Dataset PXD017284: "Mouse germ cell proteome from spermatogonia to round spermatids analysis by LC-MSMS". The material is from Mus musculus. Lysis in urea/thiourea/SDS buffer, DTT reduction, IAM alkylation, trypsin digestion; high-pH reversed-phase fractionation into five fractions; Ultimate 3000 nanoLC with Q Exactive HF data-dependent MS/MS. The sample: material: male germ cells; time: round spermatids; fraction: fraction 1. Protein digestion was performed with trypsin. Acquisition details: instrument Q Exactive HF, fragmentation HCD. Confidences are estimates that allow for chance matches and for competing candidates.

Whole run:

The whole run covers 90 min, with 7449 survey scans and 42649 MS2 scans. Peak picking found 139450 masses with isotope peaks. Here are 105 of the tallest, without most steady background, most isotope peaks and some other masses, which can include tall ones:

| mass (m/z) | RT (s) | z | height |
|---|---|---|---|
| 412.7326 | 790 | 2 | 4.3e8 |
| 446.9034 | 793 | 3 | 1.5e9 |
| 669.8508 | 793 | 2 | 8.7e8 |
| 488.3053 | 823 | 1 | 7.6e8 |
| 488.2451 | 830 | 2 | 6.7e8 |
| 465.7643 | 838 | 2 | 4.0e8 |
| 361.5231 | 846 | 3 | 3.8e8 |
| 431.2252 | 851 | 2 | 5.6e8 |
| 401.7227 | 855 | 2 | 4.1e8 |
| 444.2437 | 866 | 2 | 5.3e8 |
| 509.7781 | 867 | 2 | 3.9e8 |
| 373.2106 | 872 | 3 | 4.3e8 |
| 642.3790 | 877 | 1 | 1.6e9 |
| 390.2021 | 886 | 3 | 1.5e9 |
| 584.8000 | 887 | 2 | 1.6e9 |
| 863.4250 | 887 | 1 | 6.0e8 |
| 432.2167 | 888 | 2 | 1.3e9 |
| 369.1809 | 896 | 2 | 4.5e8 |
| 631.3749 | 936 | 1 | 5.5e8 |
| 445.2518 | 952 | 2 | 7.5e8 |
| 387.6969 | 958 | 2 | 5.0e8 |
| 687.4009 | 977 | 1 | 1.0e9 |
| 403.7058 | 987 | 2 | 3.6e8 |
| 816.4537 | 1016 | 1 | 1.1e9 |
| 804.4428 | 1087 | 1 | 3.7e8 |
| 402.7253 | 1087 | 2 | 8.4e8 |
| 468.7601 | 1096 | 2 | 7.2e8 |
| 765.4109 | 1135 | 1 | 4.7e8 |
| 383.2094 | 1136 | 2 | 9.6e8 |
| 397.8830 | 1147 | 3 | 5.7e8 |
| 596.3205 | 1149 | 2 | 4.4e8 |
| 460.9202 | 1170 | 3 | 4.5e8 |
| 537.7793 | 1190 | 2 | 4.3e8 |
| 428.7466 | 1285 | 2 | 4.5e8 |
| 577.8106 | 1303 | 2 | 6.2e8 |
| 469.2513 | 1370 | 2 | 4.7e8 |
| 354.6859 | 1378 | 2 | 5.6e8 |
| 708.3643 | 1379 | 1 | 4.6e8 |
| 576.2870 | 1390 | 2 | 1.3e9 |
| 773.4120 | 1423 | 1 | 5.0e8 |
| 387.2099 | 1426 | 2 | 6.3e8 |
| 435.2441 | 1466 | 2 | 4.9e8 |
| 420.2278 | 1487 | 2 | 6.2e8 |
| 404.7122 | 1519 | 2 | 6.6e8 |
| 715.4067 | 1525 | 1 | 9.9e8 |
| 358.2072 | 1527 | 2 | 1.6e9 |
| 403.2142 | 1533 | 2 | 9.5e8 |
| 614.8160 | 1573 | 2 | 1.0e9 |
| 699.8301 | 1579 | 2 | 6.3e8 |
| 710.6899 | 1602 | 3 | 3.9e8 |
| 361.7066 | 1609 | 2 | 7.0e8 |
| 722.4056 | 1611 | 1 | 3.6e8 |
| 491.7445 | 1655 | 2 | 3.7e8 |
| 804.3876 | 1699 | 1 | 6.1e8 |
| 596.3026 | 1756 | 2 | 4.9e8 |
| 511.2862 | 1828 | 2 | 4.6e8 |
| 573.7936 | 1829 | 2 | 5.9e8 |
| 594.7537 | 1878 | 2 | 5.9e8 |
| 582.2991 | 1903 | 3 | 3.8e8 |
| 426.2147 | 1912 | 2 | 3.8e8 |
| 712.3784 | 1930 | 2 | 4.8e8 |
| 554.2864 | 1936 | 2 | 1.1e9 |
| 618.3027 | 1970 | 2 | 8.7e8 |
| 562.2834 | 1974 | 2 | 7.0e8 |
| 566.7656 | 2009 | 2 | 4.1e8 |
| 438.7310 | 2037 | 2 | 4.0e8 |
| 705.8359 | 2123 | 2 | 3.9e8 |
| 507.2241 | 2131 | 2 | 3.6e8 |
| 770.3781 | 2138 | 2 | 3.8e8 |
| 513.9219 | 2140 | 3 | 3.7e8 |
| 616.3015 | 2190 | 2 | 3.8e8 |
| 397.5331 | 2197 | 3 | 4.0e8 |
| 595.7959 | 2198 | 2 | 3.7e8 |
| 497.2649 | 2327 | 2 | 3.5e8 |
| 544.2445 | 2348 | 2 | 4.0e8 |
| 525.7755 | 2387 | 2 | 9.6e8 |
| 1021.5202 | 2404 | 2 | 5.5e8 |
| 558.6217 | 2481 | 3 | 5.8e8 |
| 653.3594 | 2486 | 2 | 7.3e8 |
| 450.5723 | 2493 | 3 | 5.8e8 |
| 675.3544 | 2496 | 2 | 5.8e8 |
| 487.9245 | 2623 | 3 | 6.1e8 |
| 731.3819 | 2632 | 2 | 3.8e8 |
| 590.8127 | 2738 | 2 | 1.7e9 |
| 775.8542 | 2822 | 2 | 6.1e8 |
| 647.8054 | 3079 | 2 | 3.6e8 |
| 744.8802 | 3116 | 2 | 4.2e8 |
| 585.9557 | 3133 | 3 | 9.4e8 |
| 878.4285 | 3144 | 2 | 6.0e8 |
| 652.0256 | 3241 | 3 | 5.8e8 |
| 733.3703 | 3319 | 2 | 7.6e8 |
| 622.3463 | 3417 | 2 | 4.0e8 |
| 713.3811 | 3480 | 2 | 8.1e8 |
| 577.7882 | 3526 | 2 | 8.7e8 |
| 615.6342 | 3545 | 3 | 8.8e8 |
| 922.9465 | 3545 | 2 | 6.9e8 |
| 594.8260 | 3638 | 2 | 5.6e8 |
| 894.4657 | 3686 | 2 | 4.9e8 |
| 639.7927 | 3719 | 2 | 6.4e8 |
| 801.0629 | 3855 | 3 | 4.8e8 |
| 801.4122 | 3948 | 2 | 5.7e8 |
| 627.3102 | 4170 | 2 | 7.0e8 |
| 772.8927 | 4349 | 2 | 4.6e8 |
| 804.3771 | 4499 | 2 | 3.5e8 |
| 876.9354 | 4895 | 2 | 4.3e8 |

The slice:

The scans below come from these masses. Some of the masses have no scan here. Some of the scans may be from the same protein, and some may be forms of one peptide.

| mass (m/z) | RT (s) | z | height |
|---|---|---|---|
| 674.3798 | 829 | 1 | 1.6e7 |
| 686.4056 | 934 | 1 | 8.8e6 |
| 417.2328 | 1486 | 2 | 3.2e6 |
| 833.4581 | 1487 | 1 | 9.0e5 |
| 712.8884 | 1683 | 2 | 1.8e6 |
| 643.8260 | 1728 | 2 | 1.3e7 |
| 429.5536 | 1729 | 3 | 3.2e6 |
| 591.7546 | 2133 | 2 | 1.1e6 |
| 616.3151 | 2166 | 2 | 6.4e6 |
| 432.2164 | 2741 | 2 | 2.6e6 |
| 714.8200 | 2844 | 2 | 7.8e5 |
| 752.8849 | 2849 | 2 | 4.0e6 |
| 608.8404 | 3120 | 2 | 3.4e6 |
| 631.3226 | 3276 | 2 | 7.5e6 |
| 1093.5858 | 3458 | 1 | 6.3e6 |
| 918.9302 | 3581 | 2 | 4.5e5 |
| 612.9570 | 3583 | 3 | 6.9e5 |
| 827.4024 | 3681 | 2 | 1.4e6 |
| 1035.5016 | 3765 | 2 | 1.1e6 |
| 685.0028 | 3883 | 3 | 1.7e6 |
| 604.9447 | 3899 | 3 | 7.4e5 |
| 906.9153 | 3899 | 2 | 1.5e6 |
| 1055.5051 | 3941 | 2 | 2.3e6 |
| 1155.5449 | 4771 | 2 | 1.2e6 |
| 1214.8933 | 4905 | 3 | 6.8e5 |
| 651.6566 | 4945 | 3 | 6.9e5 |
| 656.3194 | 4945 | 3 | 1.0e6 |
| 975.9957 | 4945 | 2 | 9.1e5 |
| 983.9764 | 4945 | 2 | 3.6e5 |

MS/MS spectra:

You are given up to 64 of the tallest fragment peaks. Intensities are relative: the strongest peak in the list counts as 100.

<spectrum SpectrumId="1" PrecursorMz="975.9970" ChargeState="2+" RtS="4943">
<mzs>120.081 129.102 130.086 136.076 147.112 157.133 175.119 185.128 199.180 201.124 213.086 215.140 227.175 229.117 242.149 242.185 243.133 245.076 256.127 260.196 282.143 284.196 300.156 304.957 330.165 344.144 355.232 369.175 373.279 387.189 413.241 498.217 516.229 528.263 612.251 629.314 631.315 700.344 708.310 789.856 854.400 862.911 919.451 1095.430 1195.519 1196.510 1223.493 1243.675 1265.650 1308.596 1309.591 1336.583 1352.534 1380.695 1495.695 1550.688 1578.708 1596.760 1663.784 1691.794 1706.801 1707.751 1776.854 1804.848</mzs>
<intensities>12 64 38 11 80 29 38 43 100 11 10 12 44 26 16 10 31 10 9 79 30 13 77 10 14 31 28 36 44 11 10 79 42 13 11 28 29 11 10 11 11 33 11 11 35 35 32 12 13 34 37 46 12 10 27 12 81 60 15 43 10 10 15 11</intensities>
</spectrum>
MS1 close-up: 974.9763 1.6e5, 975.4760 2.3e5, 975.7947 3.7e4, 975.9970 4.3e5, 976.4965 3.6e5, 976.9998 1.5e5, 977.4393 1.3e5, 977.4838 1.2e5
Shortlist:
1. LLQTDDEEEAGLLELLK + a sodium ion in place of a proton (+21.982 Da) (site open) (high)
Protein: Exportin-2 (Cse1l, Q9ERK4)
Assignments: 129.102 y1-H2O | 130.086 y1-NH3 | 147.112 y1 | 199.180 a2 | 215.140 internal-LE-CO | 227.175 b2 | 242.149 internal-LQ | 242.185 y2-H2O | 243.133 internal-LE | 260.196 y2 | 284.196 internal-GLL | 355.232 b3 | 373.279 y3 | 413.241 internal-GLLE | 708.310 b6 | 854.400 y15-NH3^2+ | 862.911 y15^2+ | 919.451 y16^2+ | 1223.493 b11 | 1243.675 y11 | 1308.596 a12 | 1309.591 a12 M+1 | 1336.583 b12 | 1495.695 y13 | 1578.708 b14 | 1596.760 y14 | 1691.794 b15 | 1706.801 y15-H2O

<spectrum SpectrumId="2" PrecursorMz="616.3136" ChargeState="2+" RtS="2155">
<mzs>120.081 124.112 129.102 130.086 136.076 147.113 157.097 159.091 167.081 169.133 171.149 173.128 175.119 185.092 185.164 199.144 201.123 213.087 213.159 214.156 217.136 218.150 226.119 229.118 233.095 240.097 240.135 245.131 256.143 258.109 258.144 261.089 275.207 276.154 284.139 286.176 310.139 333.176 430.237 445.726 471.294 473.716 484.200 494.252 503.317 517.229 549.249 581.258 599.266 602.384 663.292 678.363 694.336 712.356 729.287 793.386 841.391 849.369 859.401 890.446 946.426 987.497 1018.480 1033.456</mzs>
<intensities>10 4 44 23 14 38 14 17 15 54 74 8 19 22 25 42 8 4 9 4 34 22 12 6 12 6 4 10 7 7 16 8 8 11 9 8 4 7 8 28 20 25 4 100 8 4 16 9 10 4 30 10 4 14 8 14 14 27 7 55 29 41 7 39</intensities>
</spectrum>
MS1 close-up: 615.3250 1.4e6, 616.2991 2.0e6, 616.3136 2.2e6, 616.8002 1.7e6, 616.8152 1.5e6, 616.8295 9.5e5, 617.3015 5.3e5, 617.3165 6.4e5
Shortlist:
1. LMPPDSTTIEK (very high)
Protein: Ubiquitin carboxyl-terminal hydrolase 9X (Usp9x, P70398)
Assignments: 129.102 y1-H2O | 130.086 y1-NH3 | 147.113 y1 | 217.136 a2 | 245.131 b2 | 258.144 y2-H2O | 276.154 y2 | 310.139 internal-PPD | 445.726 y8^2+ | 494.252 y9^2+ | 599.266 internal-PPDSTT | 678.363 y6 | 793.386 y7 | 890.446 y8 | 987.497 y9
Likely co-fragmented peptide: VVSPWNSEDAK [z=2] - 199.144 b2 | 218.150 y2 | 286.176 b3 | 333.176 y3 | 549.249 y5 | 663.292 y6 | 849.369 y7 | 946.426 y8 | 1033.456 y9

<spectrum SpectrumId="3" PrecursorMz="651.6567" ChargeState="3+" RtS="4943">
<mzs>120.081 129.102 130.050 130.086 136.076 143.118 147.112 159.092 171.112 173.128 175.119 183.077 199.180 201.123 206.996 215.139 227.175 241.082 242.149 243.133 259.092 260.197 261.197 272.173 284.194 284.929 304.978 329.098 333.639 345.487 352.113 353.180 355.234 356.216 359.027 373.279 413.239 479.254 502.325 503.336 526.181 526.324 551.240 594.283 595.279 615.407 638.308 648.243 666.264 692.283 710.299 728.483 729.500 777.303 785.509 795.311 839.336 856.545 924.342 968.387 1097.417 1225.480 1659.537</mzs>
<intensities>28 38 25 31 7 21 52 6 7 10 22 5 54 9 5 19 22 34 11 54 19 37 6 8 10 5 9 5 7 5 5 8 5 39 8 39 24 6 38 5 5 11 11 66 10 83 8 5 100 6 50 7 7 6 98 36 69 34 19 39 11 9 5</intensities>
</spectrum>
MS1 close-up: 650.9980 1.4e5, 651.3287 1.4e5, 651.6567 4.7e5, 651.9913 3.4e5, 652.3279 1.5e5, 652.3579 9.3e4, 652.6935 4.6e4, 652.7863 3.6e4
Compared with scan 1, this peptide measures about 1.97 Da heavier. Shared peaks include that scan's b2, b3, y1, y2 and y3. Moved by the same mass: that scan's b11 to 1225.480.
Shortlist:
1. LLQTDDEEEAGLLELLK + an aluminium ion in place of three protons (+23.958 Da) (site open) (high)
Protein: Exportin-2 (Cse1l, Q9ERK4)
Assignments: 129.102 y1-H2O | 130.086 y1-NH3 | 143.118 internal-GL-CO | 147.112 y1 | 171.112 internal-GL | 199.180 a2 | 215.139 internal-LE-CO | 227.175 b2 | 241.082 internal-EE-H2O | 242.149 internal-LQ | 243.133 internal-LE | 259.092 internal-EE | 260.197 y2 | 284.194 internal-GLL | 355.234 b3 | 356.216 internal-LLE | 373.279 y3 | 413.239 internal-GLLE | 502.325 y4 | 615.407 y5 | 692.283 b6-H2O | 710.299 b6 | 728.483 y6 | 785.509 y7 | 839.336 b7 | 856.545 y8 | 968.387 b8 | 1097.417 b9 | 1225.480 b11

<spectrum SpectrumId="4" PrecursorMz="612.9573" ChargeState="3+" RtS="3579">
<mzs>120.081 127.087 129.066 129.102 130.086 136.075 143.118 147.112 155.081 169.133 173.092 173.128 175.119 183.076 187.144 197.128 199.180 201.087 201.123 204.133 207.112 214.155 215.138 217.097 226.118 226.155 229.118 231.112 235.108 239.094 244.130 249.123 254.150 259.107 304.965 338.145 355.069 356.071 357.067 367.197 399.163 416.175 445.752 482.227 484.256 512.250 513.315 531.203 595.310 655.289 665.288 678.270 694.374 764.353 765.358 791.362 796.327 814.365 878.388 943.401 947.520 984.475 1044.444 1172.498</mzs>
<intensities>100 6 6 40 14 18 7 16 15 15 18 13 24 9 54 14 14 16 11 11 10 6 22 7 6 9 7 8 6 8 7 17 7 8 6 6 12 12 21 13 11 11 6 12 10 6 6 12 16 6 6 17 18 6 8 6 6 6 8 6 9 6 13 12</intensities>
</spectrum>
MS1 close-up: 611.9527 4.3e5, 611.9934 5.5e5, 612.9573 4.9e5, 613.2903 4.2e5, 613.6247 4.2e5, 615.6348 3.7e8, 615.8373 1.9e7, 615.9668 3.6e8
Shortlist:
1. TLIAEHQTFMEEMTR (very high)
Protein: Dystonin (Dst, Q91ZU6)
Assignments: 120.081 imm F | 175.119 y1 | 187.144 a2 | 197.128 b2-H2O | 215.138 b2 | 338.145 internal-AEH | 655.289 y10^2+ | 665.288 y5 | 796.327 y6 | 943.401 y7 | 1044.444 y8 | 1172.498 y9

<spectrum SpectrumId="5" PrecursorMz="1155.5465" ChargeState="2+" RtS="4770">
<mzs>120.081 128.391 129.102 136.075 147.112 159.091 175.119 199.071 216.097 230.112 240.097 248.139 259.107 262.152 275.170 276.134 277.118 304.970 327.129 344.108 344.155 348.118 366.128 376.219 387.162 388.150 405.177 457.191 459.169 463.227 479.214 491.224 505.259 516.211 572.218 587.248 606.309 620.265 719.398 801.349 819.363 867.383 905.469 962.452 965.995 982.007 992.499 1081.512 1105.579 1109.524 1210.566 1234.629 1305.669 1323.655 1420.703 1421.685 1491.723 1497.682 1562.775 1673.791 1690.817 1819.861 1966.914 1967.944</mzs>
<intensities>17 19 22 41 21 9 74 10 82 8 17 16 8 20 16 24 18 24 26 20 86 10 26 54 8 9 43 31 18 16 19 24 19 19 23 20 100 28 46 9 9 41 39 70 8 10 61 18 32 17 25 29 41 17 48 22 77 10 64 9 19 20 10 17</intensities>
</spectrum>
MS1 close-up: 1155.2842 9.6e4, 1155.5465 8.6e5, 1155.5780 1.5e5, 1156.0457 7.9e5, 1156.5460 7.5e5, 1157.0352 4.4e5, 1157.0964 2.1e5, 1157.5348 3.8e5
Shortlist:
1. SQQFEQAADAELSWITETQK (very high)
Protein: Dystonin (Dst, Q91ZU6)
Assignments: 120.081 imm F | 129.102 y1-H2O | 147.112 y1 | 159.091 imm W | 199.071 b2-NH3 | 216.097 b2 | 230.112 internal-TQ | 248.139 internal-QF-CO | 259.107 internal-FE-H2O | 275.170 y2 | 276.134 internal-QF | 277.118 internal-FE | 327.129 b3-NH3 | 344.155 b3 | 376.219 y3 | 387.162 internal-QFE-H2O | 405.177 internal-QFE | 463.227 a4 | 491.224 b4 | 505.259 y4 | 606.309 y5 | 620.265 b5 | 719.398 y6 | 801.349 b7-H2O | 819.363 b7 | 905.469 y7 | 992.499 y8 | 1105.579 y9 | 1234.629 y10 | 1305.669 y11 | 1420.703 y12 | 1491.723 y13 | 1562.775 y14 | 1673.791 y15-NH3 | 1690.817 y15 | 1819.861 y16 | 1966.914 y17

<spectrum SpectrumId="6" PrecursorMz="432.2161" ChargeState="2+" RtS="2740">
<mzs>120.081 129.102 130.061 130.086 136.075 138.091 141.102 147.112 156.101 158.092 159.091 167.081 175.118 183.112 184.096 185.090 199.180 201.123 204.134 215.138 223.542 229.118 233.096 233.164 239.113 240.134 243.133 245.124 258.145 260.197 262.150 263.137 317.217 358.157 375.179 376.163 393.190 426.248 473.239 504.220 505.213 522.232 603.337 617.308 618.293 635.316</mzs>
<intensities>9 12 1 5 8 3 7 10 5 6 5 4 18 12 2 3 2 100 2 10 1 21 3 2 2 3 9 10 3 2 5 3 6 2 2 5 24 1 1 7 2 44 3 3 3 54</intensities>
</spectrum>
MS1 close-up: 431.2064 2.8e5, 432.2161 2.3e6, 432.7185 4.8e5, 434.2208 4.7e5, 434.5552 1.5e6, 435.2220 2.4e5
Shortlist:
1. DLLEMSR (very high)
Protein: Zinc finger B-box domain-containing protein 1 (Zbbx, Q0P5X5)
Assignments: 158.092 y1-NH3 | 175.118 y1 | 201.123 a2 | 215.138 internal-LE-CO | 229.118 b2 | 243.133 internal-LE | 245.124 y2-NH3 | 262.150 y2 | 375.179 y3-H2O | 376.163 y3-NH3 | 393.190 y3 | 504.220 y4-H2O | 522.232 y4 | 617.308 y5-H2O | 618.293 y5-NH3 | 635.316 y5

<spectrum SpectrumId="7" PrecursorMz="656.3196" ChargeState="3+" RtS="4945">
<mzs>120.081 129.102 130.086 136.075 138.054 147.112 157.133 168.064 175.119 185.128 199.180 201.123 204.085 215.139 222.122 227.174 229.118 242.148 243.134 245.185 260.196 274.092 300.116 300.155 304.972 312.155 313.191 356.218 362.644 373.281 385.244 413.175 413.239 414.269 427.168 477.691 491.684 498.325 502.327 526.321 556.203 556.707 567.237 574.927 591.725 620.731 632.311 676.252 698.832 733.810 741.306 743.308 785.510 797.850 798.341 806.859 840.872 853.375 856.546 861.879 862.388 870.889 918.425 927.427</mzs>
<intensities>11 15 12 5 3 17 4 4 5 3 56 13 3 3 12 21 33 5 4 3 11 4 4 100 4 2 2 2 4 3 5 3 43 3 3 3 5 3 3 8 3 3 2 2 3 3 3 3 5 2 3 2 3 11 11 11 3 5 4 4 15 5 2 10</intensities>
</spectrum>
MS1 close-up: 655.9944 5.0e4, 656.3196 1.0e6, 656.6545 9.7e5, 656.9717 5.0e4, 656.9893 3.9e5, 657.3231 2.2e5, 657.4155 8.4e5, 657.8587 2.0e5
Relative to scan 3, the neutral mass is about 13.99 Da heavier. The peaks in common include scan 3's b2, y1, y2, y3, y4, y7 and y8.
Shortlist:
1. LLQTDDEEEAGLLELLK and a calcium ion in place of two protons (+37.947 Da), position not fixed by the fragments (high)
Protein: Exportin-2 (Cse1l, Q9ERK4)
Assignments: 129.102 y1-H2O | 130.086 y1-NH3 | 147.112 y1 | 199.180 a2 | 227.174 b2 | 242.148 internal-AGL | 260.196 y2 | 356.218 internal-LLE | 373.281 y3 | 413.239 internal-GLLE | 502.327 y4 | 698.832 y12^2+ | 785.510 y7 | 797.850 y14-H2O^2+ | 798.341 y14-NH3^2+ | 806.859 y14^2+ | 856.546 y8 | 861.879 y15-H2O^2+ | 862.388 y15-NH3^2+ | 870.889 y15^2+ | 918.425 y16-H2O^2+ | 927.427 y16^2+

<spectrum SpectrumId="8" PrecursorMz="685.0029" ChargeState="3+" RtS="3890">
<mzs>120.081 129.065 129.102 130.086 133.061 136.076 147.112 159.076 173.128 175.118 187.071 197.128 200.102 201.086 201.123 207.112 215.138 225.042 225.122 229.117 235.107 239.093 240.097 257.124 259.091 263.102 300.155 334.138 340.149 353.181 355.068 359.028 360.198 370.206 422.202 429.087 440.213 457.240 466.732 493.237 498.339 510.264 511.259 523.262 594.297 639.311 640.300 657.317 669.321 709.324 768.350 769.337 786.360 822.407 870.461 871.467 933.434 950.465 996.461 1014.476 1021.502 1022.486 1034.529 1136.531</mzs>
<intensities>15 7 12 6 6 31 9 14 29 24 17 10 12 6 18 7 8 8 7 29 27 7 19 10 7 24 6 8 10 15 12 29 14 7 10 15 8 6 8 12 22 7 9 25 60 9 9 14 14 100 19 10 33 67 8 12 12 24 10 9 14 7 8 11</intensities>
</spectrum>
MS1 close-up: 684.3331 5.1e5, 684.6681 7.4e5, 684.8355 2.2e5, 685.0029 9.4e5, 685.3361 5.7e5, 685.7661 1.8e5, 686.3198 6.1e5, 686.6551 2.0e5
Shortlist: not identified

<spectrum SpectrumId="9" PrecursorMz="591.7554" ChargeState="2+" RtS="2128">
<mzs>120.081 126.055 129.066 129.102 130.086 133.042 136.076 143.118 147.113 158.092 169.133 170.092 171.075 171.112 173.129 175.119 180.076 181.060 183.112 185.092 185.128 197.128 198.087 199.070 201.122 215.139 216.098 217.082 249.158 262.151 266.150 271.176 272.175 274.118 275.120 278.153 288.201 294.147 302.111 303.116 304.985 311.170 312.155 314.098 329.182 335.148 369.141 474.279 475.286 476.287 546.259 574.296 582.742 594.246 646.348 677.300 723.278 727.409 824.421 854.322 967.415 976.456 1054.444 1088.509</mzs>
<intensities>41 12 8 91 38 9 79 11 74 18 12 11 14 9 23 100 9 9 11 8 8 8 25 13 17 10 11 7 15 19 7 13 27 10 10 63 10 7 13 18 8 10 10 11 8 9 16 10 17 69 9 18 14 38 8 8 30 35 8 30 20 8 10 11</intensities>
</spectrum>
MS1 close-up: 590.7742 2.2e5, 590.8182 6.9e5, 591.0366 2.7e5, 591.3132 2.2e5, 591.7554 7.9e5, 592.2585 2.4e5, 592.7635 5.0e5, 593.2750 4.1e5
Shortlist:
1. QSLMEMQC(cam)R (very high)
Protein: Optineurin (Optn, Q8K3K8)
Assignments: 133.042 imm C(cam) | 158.092 y1-NH3 | 175.119 y1 | 198.087 b2-H2O | 199.070 b2-NH3 | 216.098 b2 | 311.170 b3-H2O | 312.155 b3-NH3 | 329.182 b3 | 335.148 y2 | 582.742 precursor-H2O^2+ | 594.246 y4 | 854.322 y6 | 967.415 y7 | 1054.444 y8

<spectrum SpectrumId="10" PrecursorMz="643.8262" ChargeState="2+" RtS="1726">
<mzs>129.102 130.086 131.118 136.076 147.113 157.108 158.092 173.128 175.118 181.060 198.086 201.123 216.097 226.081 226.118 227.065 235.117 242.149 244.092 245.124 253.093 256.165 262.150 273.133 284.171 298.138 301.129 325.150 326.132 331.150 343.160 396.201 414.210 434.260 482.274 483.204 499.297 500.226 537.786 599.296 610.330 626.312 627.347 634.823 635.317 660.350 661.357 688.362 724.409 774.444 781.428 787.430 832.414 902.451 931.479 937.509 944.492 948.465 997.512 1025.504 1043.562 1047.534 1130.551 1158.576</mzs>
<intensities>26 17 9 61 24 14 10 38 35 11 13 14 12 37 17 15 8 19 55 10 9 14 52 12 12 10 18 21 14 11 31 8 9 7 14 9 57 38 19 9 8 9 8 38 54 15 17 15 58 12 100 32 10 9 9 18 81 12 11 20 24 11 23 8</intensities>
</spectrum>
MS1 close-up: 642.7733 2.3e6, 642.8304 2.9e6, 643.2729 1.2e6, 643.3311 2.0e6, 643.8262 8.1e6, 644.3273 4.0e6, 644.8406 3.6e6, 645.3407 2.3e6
Shortlist:
1. RPMDVPTVESR (high)
Protein: Capping protein-inhibiting regulator of actin dynamics (Cracd, Q5PR69)
Assignments: 157.108 y1-H2O | 158.092 y1-NH3 | 175.118 y1 | 245.124 y2-NH3 | 262.150 y2 | 483.204 b4-NH3 | 500.226 b4 | 599.296 b5 | 634.823 precursor-H2O^2+ | 635.317 precursor-NH3^2+ | 688.362 y6 | 787.430 y7 | 902.451 y8 | 997.512 a9 | 1025.504 b9 | 1130.551 y10
Likely co-fragmented peptide: QDVYGPQPQVR [z=2] - 244.092 b2 | 343.160 b3 | 499.297 y4 | 724.409 y6 | 781.428 y7 | 944.492 y8 | 1043.562 y9

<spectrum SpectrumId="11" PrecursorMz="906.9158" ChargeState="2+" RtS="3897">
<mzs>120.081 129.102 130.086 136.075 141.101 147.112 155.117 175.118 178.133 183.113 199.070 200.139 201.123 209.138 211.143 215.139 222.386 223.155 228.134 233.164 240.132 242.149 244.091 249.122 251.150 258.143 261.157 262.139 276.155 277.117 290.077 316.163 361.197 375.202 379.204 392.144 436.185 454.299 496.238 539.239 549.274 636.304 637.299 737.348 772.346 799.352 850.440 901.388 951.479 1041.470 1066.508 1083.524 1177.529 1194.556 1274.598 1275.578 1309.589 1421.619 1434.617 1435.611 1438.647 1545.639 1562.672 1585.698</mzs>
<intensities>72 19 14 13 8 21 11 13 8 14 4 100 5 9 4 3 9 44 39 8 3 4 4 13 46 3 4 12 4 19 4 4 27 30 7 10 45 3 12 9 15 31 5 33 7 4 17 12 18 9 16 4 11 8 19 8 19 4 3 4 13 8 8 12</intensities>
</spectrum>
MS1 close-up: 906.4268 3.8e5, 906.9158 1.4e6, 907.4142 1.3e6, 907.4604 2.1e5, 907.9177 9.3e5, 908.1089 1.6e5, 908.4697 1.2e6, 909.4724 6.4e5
Shortlist:
1. NLFEDQN(deam)TLTSIC(cam)EK (very high)
Protein: Exportin-2 (Cse1l, Q9ERK4)
Assignments: 120.081 imm F | 129.102 y1-H2O | 130.086 y1-NH3 | 147.112 y1 | 183.113 internal-SI-H2O | 200.139 a2 | 201.123 internal-SI | 215.139 internal-TL | 228.134 b2 | 233.164 internal-LF-CO | 244.091 internal-DQ | 249.122 internal-FE-CO | 258.143 y2-H2O | 261.157 internal-LF | 276.155 y2 | 277.117 internal-FE | 290.077 internal-C(cam)E | 375.202 b3 | 392.144 internal-FED | 436.185 y3 | 549.274 y4 | 636.304 y5 | 737.348 y6 | 951.479 y8 | 1066.508 y9 | 1177.529 b10 | 1194.556 y10 | 1309.589 y11 | 1421.619 y12-NH3 | 1585.698 y13

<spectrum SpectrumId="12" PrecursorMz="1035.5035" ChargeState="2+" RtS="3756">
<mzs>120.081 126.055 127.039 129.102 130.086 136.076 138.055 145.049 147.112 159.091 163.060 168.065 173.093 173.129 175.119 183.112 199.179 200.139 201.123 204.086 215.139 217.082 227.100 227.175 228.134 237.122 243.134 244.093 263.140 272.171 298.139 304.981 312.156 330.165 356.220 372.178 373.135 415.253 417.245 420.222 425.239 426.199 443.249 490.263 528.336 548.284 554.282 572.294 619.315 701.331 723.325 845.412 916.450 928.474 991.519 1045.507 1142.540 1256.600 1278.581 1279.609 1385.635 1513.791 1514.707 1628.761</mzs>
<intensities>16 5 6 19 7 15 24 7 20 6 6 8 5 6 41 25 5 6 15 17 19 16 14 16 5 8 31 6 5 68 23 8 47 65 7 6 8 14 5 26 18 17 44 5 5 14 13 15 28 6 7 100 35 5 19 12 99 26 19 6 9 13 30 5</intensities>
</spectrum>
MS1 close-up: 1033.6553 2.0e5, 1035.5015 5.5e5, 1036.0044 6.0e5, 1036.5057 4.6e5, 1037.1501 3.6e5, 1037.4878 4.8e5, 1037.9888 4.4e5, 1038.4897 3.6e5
Shortlist:
1. LSELLEENPEAPEAQSWK (very high)
Protein: Dystonin (Dst, Q91ZU6)
Assignments: 129.102 y1-H2O | 130.086 y1-NH3 | 147.112 y1 | 159.091 imm W | 173.129 a2 | 183.112 b2-H2O | 199.179 internal-LL-CO | 201.123 b2 | 215.139 internal-EL-CO | 217.082 internal-SE | 227.100 internal-PE | 227.175 internal-LL | 243.134 internal-EL | 244.093 internal-EN | 298.139 internal-PEA | 312.156 b3-H2O | 330.165 b3 | 356.220 internal-ELL | 372.178 internal-LEE | 373.135 internal-EEN | 415.253 a4 | 420.222 y3 | 425.239 b4-H2O | 426.199 internal-PEAQ | 443.249 b4 | 548.284 y4 | 619.315 y5 | 845.412 y7 | 916.450 y8 | 928.474 b8 | 1045.507 y9 | 1142.540 y10 | 1256.600 y11 | 1385.635 y12

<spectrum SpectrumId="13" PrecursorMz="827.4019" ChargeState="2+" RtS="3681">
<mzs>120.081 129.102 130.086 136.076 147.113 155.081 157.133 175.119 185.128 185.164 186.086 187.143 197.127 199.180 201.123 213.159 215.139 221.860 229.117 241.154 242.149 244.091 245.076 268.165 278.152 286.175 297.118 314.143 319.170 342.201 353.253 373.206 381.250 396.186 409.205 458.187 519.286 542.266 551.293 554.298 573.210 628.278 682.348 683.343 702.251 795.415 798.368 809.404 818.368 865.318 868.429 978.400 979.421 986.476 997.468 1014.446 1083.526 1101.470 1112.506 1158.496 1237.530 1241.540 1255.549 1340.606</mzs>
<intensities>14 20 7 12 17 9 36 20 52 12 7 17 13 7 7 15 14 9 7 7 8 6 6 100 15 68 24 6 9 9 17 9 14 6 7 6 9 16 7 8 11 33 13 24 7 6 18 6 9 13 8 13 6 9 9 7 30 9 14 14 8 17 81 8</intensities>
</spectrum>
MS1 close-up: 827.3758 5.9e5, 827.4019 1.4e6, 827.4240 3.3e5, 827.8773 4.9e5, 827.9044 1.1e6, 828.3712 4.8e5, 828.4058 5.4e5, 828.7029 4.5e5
Shortlist:
1. ALTLPGSSEN(deam)EYIMK (very high)
Protein: Exportin-2 (Cse1l, Q9ERK4)
Assignments: 129.102 y1-H2O | 130.086 y1-NH3 | 136.076 imm Y | 147.113 y1 | 155.081 internal-PG | 157.133 a2 | 185.128 b2 | 187.143 internal-LT-CO | 197.127 internal-LT-H2O | 215.139 internal-LT | 245.076 internal-EN(deam) | 268.165 b3-H2O | 278.152 y2 | 286.175 b3 | 381.250 b4-H2O | 458.187 internal-PGSSE | 554.298 y4 | 573.210 internal-PGSSEN(deam) | 628.278 y11^2+ | 683.343 y5 | 798.368 y6 | 1014.446 y8 | 1101.470 y9 | 1158.496 y10 | 1237.530 y11-H2O | 1255.549 y11

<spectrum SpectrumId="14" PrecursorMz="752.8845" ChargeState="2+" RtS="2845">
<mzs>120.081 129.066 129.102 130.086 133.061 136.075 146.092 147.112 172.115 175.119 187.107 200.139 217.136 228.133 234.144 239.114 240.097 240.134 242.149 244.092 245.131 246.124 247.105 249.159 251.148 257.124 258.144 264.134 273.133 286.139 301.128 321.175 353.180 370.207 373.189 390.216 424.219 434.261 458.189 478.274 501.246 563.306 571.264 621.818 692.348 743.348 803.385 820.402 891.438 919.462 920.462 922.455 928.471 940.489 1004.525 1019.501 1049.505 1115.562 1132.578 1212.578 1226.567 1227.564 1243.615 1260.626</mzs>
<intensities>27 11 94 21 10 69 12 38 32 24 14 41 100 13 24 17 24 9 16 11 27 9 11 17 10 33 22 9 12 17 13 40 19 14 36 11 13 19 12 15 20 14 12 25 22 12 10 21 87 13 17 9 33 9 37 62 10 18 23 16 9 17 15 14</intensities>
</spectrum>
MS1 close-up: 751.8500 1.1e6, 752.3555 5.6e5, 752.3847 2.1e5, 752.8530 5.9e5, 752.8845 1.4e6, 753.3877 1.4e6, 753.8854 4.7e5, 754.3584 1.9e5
Shortlist:
1. MIQQIAQEEISSK (very high)
Protein: MGAT4 family, member F (Mgat4f, G3XA12)
Assignments: 129.102 y1-H2O | 130.086 y1-NH3 | 147.112 y1 | 217.136 a2 | 234.144 y2 | 242.149 internal-IQ | 245.131 b2 | 257.124 internal-QQ | 321.175 y3 | 370.207 internal-IQQ | 373.189 b3 | 434.261 y4 | 458.189 internal-AQEE | 501.246 b4 | 563.306 y5 | 621.818 y11-H2O^2+ | 692.348 y6 | 820.402 y7 | 891.438 y8 | 1004.525 y9 | 1115.562 y10-NH3 | 1132.578 y10 | 1243.615 y11-NH3 | 1260.626 y11

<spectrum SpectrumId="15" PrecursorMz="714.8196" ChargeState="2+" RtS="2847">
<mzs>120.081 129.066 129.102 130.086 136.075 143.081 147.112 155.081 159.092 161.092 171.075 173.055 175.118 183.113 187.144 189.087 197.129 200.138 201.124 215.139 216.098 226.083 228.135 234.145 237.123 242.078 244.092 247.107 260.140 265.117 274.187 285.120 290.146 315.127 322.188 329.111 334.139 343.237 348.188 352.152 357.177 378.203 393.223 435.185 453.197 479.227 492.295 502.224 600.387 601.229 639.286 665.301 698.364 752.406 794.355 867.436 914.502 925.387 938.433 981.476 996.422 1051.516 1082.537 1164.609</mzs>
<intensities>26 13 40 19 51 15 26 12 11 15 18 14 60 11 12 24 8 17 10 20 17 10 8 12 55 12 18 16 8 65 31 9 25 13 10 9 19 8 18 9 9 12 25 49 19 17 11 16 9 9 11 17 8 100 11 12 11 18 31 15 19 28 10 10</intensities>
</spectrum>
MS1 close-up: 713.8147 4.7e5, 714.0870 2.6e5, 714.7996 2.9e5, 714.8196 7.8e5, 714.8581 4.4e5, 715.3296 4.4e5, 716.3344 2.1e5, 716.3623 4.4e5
Shortlist:
1. DGSSTNDPYVAFR (very high)
Protein: Enhancer of polycomb homolog 1 (Epc1, Q8C9X6)
Assignments: 120.081 imm F | 136.075 imm Y | 173.055 b2 | 175.118 y1 | 242.078 b3-H2O | 322.188 y2 | 329.111 b4-H2O | 393.223 y3 | 492.295 y4 | 752.406 y6 | 867.436 y7 | 981.476 y8 | 1082.537 y9

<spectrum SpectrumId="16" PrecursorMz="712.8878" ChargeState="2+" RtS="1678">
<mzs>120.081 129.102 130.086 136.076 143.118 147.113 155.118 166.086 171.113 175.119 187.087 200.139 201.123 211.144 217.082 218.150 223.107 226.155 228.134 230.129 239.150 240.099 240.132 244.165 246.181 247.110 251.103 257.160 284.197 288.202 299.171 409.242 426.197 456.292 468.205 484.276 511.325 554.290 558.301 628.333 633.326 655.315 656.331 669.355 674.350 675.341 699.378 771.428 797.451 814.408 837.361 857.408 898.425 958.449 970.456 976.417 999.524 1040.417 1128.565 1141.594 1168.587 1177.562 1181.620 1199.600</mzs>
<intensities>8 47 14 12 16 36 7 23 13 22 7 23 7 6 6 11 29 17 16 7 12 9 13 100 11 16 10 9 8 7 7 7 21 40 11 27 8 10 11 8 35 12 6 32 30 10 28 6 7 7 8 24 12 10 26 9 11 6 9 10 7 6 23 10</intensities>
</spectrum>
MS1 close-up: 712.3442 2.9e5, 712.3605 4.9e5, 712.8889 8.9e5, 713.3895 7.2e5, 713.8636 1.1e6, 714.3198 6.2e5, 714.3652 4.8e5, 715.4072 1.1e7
Shortlist:
1. GLLSEQKPVGGDPK (high)
Protein: Dystonin (Dst, Q91ZU6)
Assignments: 129.102 y1-H2O | 130.086 y1-NH3 | 143.118 a2 | 147.113 y1 | 171.113 b2 | 226.155 y2-H2O | 244.165 y2 | 284.197 b3 | 426.197 internal-PVGGD | 554.290 y6-H2O | 628.333 b6 | 669.355 y7 | 797.451 y8 | 1141.594 y11 | 1181.620 b12

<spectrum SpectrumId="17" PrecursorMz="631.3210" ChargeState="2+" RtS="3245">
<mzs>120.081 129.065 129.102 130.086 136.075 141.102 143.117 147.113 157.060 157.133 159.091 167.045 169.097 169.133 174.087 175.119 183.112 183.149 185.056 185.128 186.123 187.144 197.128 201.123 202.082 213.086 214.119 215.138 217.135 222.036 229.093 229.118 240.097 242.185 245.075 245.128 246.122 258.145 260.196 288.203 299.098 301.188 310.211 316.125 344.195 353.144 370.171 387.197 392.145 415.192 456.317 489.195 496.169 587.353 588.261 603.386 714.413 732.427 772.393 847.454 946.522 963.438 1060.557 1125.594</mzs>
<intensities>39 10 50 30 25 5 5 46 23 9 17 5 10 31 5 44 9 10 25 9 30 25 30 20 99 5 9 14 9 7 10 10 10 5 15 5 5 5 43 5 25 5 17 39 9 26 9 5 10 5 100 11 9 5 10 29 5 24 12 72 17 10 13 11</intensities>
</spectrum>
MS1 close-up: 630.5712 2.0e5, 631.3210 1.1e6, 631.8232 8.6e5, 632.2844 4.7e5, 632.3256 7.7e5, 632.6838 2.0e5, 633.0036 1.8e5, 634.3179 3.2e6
Shortlist:
1. SNNVN(deam)EFPVLK (very high)
Protein: Exportin-2 (Cse1l, Q9ERK4)
Assignments: 120.081 imm F | 129.102 y1-H2O | 130.086 y1-NH3 | 147.113 y1 | 169.133 internal-PV-CO | 174.087 a2 | 185.056 b2-NH3 | 186.123 internal-NV-CO | 197.128 internal-PV | 202.082 b2 | 214.119 internal-NV | 229.093 internal-NN | 242.185 y2-H2O | 245.075 internal-N(deam)E | 245.128 internal-FP | 260.196 y2 | 299.098 b3-NH3 | 310.211 internal-PVL | 316.125 b3 | 344.195 internal-FPV | 387.197 a4 | 392.145 internal-N(deam)EF | 415.192 b4 | 456.317 y4 | 489.195 internal-N(deam)EFP | 603.386 y5 | 714.413 y6-H2O | 732.427 y6 | 847.454 y7 | 946.522 y8 | 1060.557 y9

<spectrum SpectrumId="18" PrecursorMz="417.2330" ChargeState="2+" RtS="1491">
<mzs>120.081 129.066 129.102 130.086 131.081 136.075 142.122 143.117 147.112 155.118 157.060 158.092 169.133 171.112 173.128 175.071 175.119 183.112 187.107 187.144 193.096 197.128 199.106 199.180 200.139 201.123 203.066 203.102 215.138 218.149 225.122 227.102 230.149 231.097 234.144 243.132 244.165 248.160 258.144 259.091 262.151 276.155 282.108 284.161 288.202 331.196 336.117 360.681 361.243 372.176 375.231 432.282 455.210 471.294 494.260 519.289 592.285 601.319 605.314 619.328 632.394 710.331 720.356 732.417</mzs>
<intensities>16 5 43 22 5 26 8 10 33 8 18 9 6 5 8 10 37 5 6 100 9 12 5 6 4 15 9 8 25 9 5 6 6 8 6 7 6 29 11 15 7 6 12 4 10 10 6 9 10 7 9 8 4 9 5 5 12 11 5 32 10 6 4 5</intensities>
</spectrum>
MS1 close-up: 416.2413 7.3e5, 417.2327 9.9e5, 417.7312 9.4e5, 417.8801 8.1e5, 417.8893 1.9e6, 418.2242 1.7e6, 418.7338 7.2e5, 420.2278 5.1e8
Shortlist:
1. TIEELTK (very high)
Protein: Optineurin (Optn, Q8K3K8)
Assignments: 129.102 y1-H2O | 130.086 y1-NH3 | 147.112 y1 | 187.144 a2 | 197.128 b2-H2O | 215.138 b2 | 230.149 y2-H2O | 248.160 y2 | 361.243 y3 | 372.176 internal-IEE | 455.210 b4-H2O | 601.319 y5-H2O | 619.328 y5 | 732.417 y6

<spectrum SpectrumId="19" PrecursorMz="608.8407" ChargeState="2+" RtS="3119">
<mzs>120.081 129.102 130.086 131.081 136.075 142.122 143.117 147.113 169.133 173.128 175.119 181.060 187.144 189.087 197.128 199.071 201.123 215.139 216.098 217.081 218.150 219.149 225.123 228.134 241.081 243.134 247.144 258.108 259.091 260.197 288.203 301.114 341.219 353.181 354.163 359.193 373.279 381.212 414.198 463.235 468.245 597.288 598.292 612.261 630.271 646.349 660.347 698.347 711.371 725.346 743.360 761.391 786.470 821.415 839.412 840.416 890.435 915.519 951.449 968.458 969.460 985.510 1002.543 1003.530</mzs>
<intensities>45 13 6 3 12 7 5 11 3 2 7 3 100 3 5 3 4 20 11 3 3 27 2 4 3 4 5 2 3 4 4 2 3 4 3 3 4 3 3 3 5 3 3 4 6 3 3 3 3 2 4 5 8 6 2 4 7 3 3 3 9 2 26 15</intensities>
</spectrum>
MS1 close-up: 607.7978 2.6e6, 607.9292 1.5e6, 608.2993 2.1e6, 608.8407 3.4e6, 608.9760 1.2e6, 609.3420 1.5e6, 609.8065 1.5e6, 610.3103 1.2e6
Shortlist:
1. TISEGENLLLK (very high)
Protein: Dystonin (Dst, Q91ZU6)
Assignments: 129.102 y1-H2O | 130.086 y1-NH3 | 147.113 y1 | 187.144 a2 | 197.128 b2-H2O | 215.139 b2 | 260.197 y2 | 301.114 internal-GEN | 341.219 internal-NLL | 373.279 y3 | 414.198 internal-GENL | 786.470 y7 | 915.519 y8 | 985.510 y9-NH3 | 1002.543 y9
Likely co-fragmented peptide: FVEELESYAK [z=2] - 218.150 y2 | 247.144 b2 | 381.212 y3 | 468.245 y4 | 597.288 y5 | 839.412 y7 | 968.458 y8

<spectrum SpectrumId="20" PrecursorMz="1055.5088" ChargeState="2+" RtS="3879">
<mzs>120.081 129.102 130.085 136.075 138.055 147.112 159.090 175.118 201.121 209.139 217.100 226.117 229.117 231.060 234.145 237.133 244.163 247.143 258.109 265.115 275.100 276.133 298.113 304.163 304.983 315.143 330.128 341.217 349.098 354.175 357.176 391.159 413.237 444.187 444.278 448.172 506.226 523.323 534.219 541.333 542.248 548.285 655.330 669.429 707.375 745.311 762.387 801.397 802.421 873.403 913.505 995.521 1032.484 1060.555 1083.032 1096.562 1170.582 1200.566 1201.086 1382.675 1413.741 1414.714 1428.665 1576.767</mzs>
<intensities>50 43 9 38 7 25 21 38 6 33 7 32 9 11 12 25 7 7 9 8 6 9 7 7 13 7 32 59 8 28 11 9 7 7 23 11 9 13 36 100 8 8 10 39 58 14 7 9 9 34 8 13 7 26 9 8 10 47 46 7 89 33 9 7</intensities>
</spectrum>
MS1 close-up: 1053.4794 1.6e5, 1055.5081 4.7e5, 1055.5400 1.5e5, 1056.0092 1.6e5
Shortlist:
1. DDVFGYPQQFEDKPPLSK (very high)
Protein: Ubiquitin carboxyl-terminal hydrolase 9X (Usp9x, P70398)
Assignments: 120.081 imm F | 129.102 y1-H2O | 130.085 y1-NH3 | 136.075 imm Y | 147.112 y1 | 201.121 internal-LS | 226.117 internal-PQ | 231.060 b2 | 234.145 y2 | 247.143 internal-VF | 276.133 internal-QF | 304.163 internal-VFG | 330.128 b3 | 354.175 internal-PQQ | 444.278 y4 | 506.226 a5 | 523.323 y5-H2O | 534.219 b5 | 541.333 y5 | 669.429 y6 | 707.375 y12^2+ | 745.311 internal-PQQFED | 873.403 b15-H2O^2+ | 913.505 y8 | 1060.555 y9 | 1413.741 y12

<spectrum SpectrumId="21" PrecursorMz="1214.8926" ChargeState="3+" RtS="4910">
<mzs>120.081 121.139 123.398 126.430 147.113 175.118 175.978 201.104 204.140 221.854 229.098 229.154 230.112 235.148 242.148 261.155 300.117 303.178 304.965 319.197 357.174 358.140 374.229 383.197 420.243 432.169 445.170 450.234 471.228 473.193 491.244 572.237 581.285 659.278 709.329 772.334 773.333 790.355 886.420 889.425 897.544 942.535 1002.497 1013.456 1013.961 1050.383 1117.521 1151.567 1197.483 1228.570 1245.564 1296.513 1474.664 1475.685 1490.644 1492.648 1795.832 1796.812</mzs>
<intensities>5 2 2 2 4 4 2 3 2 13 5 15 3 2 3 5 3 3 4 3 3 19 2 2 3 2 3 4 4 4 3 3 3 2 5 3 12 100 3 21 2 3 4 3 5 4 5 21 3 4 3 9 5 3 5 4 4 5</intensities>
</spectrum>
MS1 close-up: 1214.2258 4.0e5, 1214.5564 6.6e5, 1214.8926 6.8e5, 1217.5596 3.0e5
Shortlist:
1. AGSTDASSEEDFVLTSPMEIVTQQDIVPSDTENK via the M+2 peak (high)
Protein: Capping protein-inhibiting regulator of actin dynamics (Cracd, Q5PR69)
Assignments: 120.081 imm F | 147.113 y1 | 201.104 internal-PM-CO | 229.098 internal-PM | 230.112 internal-TQ | 261.155 y2 | 300.117 internal-PSD | 357.174 internal-QDI | 358.140 internal-PME | 432.169 b5 | 445.170 internal-SPME | 471.228 internal-PMEI | 491.244 y4 | 572.237 b7-H2O | 772.334 y7-H2O | 773.333 y7-NH3 | 790.355 y7 | 889.425 y8 | 1002.497 y9 | 1050.383 b11 | 1117.521 y10 | 1228.570 y11-NH3 | 1296.513 b13 | 1492.648 b15-H2O

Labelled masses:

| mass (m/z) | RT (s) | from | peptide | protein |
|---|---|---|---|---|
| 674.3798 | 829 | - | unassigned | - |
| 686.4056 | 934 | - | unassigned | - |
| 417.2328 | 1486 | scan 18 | TIEELTK | Optn |
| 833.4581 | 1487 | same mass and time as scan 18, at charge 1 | TIEELTK | Optn |
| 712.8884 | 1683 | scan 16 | GLLSEQKPVGGDPK | Dst |
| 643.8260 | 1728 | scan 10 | RPMDVPTVESR | Cracd |
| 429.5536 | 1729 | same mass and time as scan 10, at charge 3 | RPMDVPTVESR | Cracd |
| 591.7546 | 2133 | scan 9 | QSLMEMQC(cam)R | Optn |
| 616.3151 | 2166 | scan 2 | LMPPDSTTIEK | Usp9x |
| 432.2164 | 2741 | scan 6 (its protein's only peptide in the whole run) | DLLEMSR | Zbbx (rests on one peptide) |
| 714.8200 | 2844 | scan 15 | DGSSTNDPYVAFR | Epc1 |
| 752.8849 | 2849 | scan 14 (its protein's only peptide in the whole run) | MIQQIAQEEISSK | Mgat4f (rests on one peptide) |
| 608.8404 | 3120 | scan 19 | TISEGENLLLK | Dst |
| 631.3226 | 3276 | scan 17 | SNNVN(deam)EFPVLK | Cse1l |
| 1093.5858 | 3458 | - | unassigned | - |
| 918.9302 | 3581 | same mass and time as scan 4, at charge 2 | TLIAEHQTFMEEMTR | Dst |
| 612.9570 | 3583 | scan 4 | TLIAEHQTFMEEMTR | Dst |
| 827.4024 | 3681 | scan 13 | ALTLPGSSEN(deam)EYIMK | Cse1l |
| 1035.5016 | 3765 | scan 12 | LSELLEENPEAPEAQSWK | Dst |
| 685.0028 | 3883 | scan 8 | unassigned | - |
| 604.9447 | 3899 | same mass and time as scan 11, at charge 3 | NLFEDQN(deam)TLTSIC(cam)EK | Cse1l |
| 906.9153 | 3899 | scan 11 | NLFEDQN(deam)TLTSIC(cam)EK | Cse1l |
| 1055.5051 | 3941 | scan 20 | DDVFGYPQQFEDKPPLSK | Usp9x |
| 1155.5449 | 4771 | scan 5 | SQQFEQAADAELSWITETQK | Dst |
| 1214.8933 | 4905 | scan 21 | AGSTDASSEEDFVLTSPMEIVTQQDIVPSDTENK via the M+2 peak | Cracd |
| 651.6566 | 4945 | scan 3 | LLQTDDEEEAGLLELLK with an aluminium ion in place of three protons (+23.958 Da) (unlocalised) | Cse1l |
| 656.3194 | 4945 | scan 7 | LLQTDDEEEAGLLELLK + a calcium ion in place of two protons (+37.947 Da) (site open) | Cse1l |
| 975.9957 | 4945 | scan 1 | LLQTDDEEEAGLLELLK plus a sodium ion in place of a proton (+21.982 Da), site not determined | Cse1l |
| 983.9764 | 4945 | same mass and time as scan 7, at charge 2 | LLQTDDEEEAGLLELLK, carrying a calcium ion in place of two protons (+37.947 Da) at an undetermined site | Cse1l |

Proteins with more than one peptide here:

- Scans 1, 3, 7, 11, 13 and 17: 4 peptides of Exportin-2 (Cse1l, Q9ERK4). These scans cover residues 252-268, 332-346, 471-481 and 560-574 of its 971 residues.
- Scans 2 and 20: 2 peptides of Ubiquitin carboxyl-terminal hydrolase 9X (Usp9x, P70398). These scans cover residues 1046-1056 and 1615-1632 of its 2559 residues.
- Scans 4, 5, 12, 16 and 19: 5 peptides of Dystonin (Dst, Q91ZU6). These scans cover residues 4510-4527, 4837-4847, 5652-5671, 6220-6233 and 6893-6907 of its 7393 residues.
- Scans 9 and 18: 2 peptides of Optineurin (Optn, Q8K3K8). These scans cover residues 409-415 and 516-524 of its 584 residues.
- Scans 10 and 21: 2 peptides of Capping protein-inhibiting regulator of actin dynamics (Cracd, Q5PR69). These scans cover residues 62-95 and 708-718 of its 1291 residues.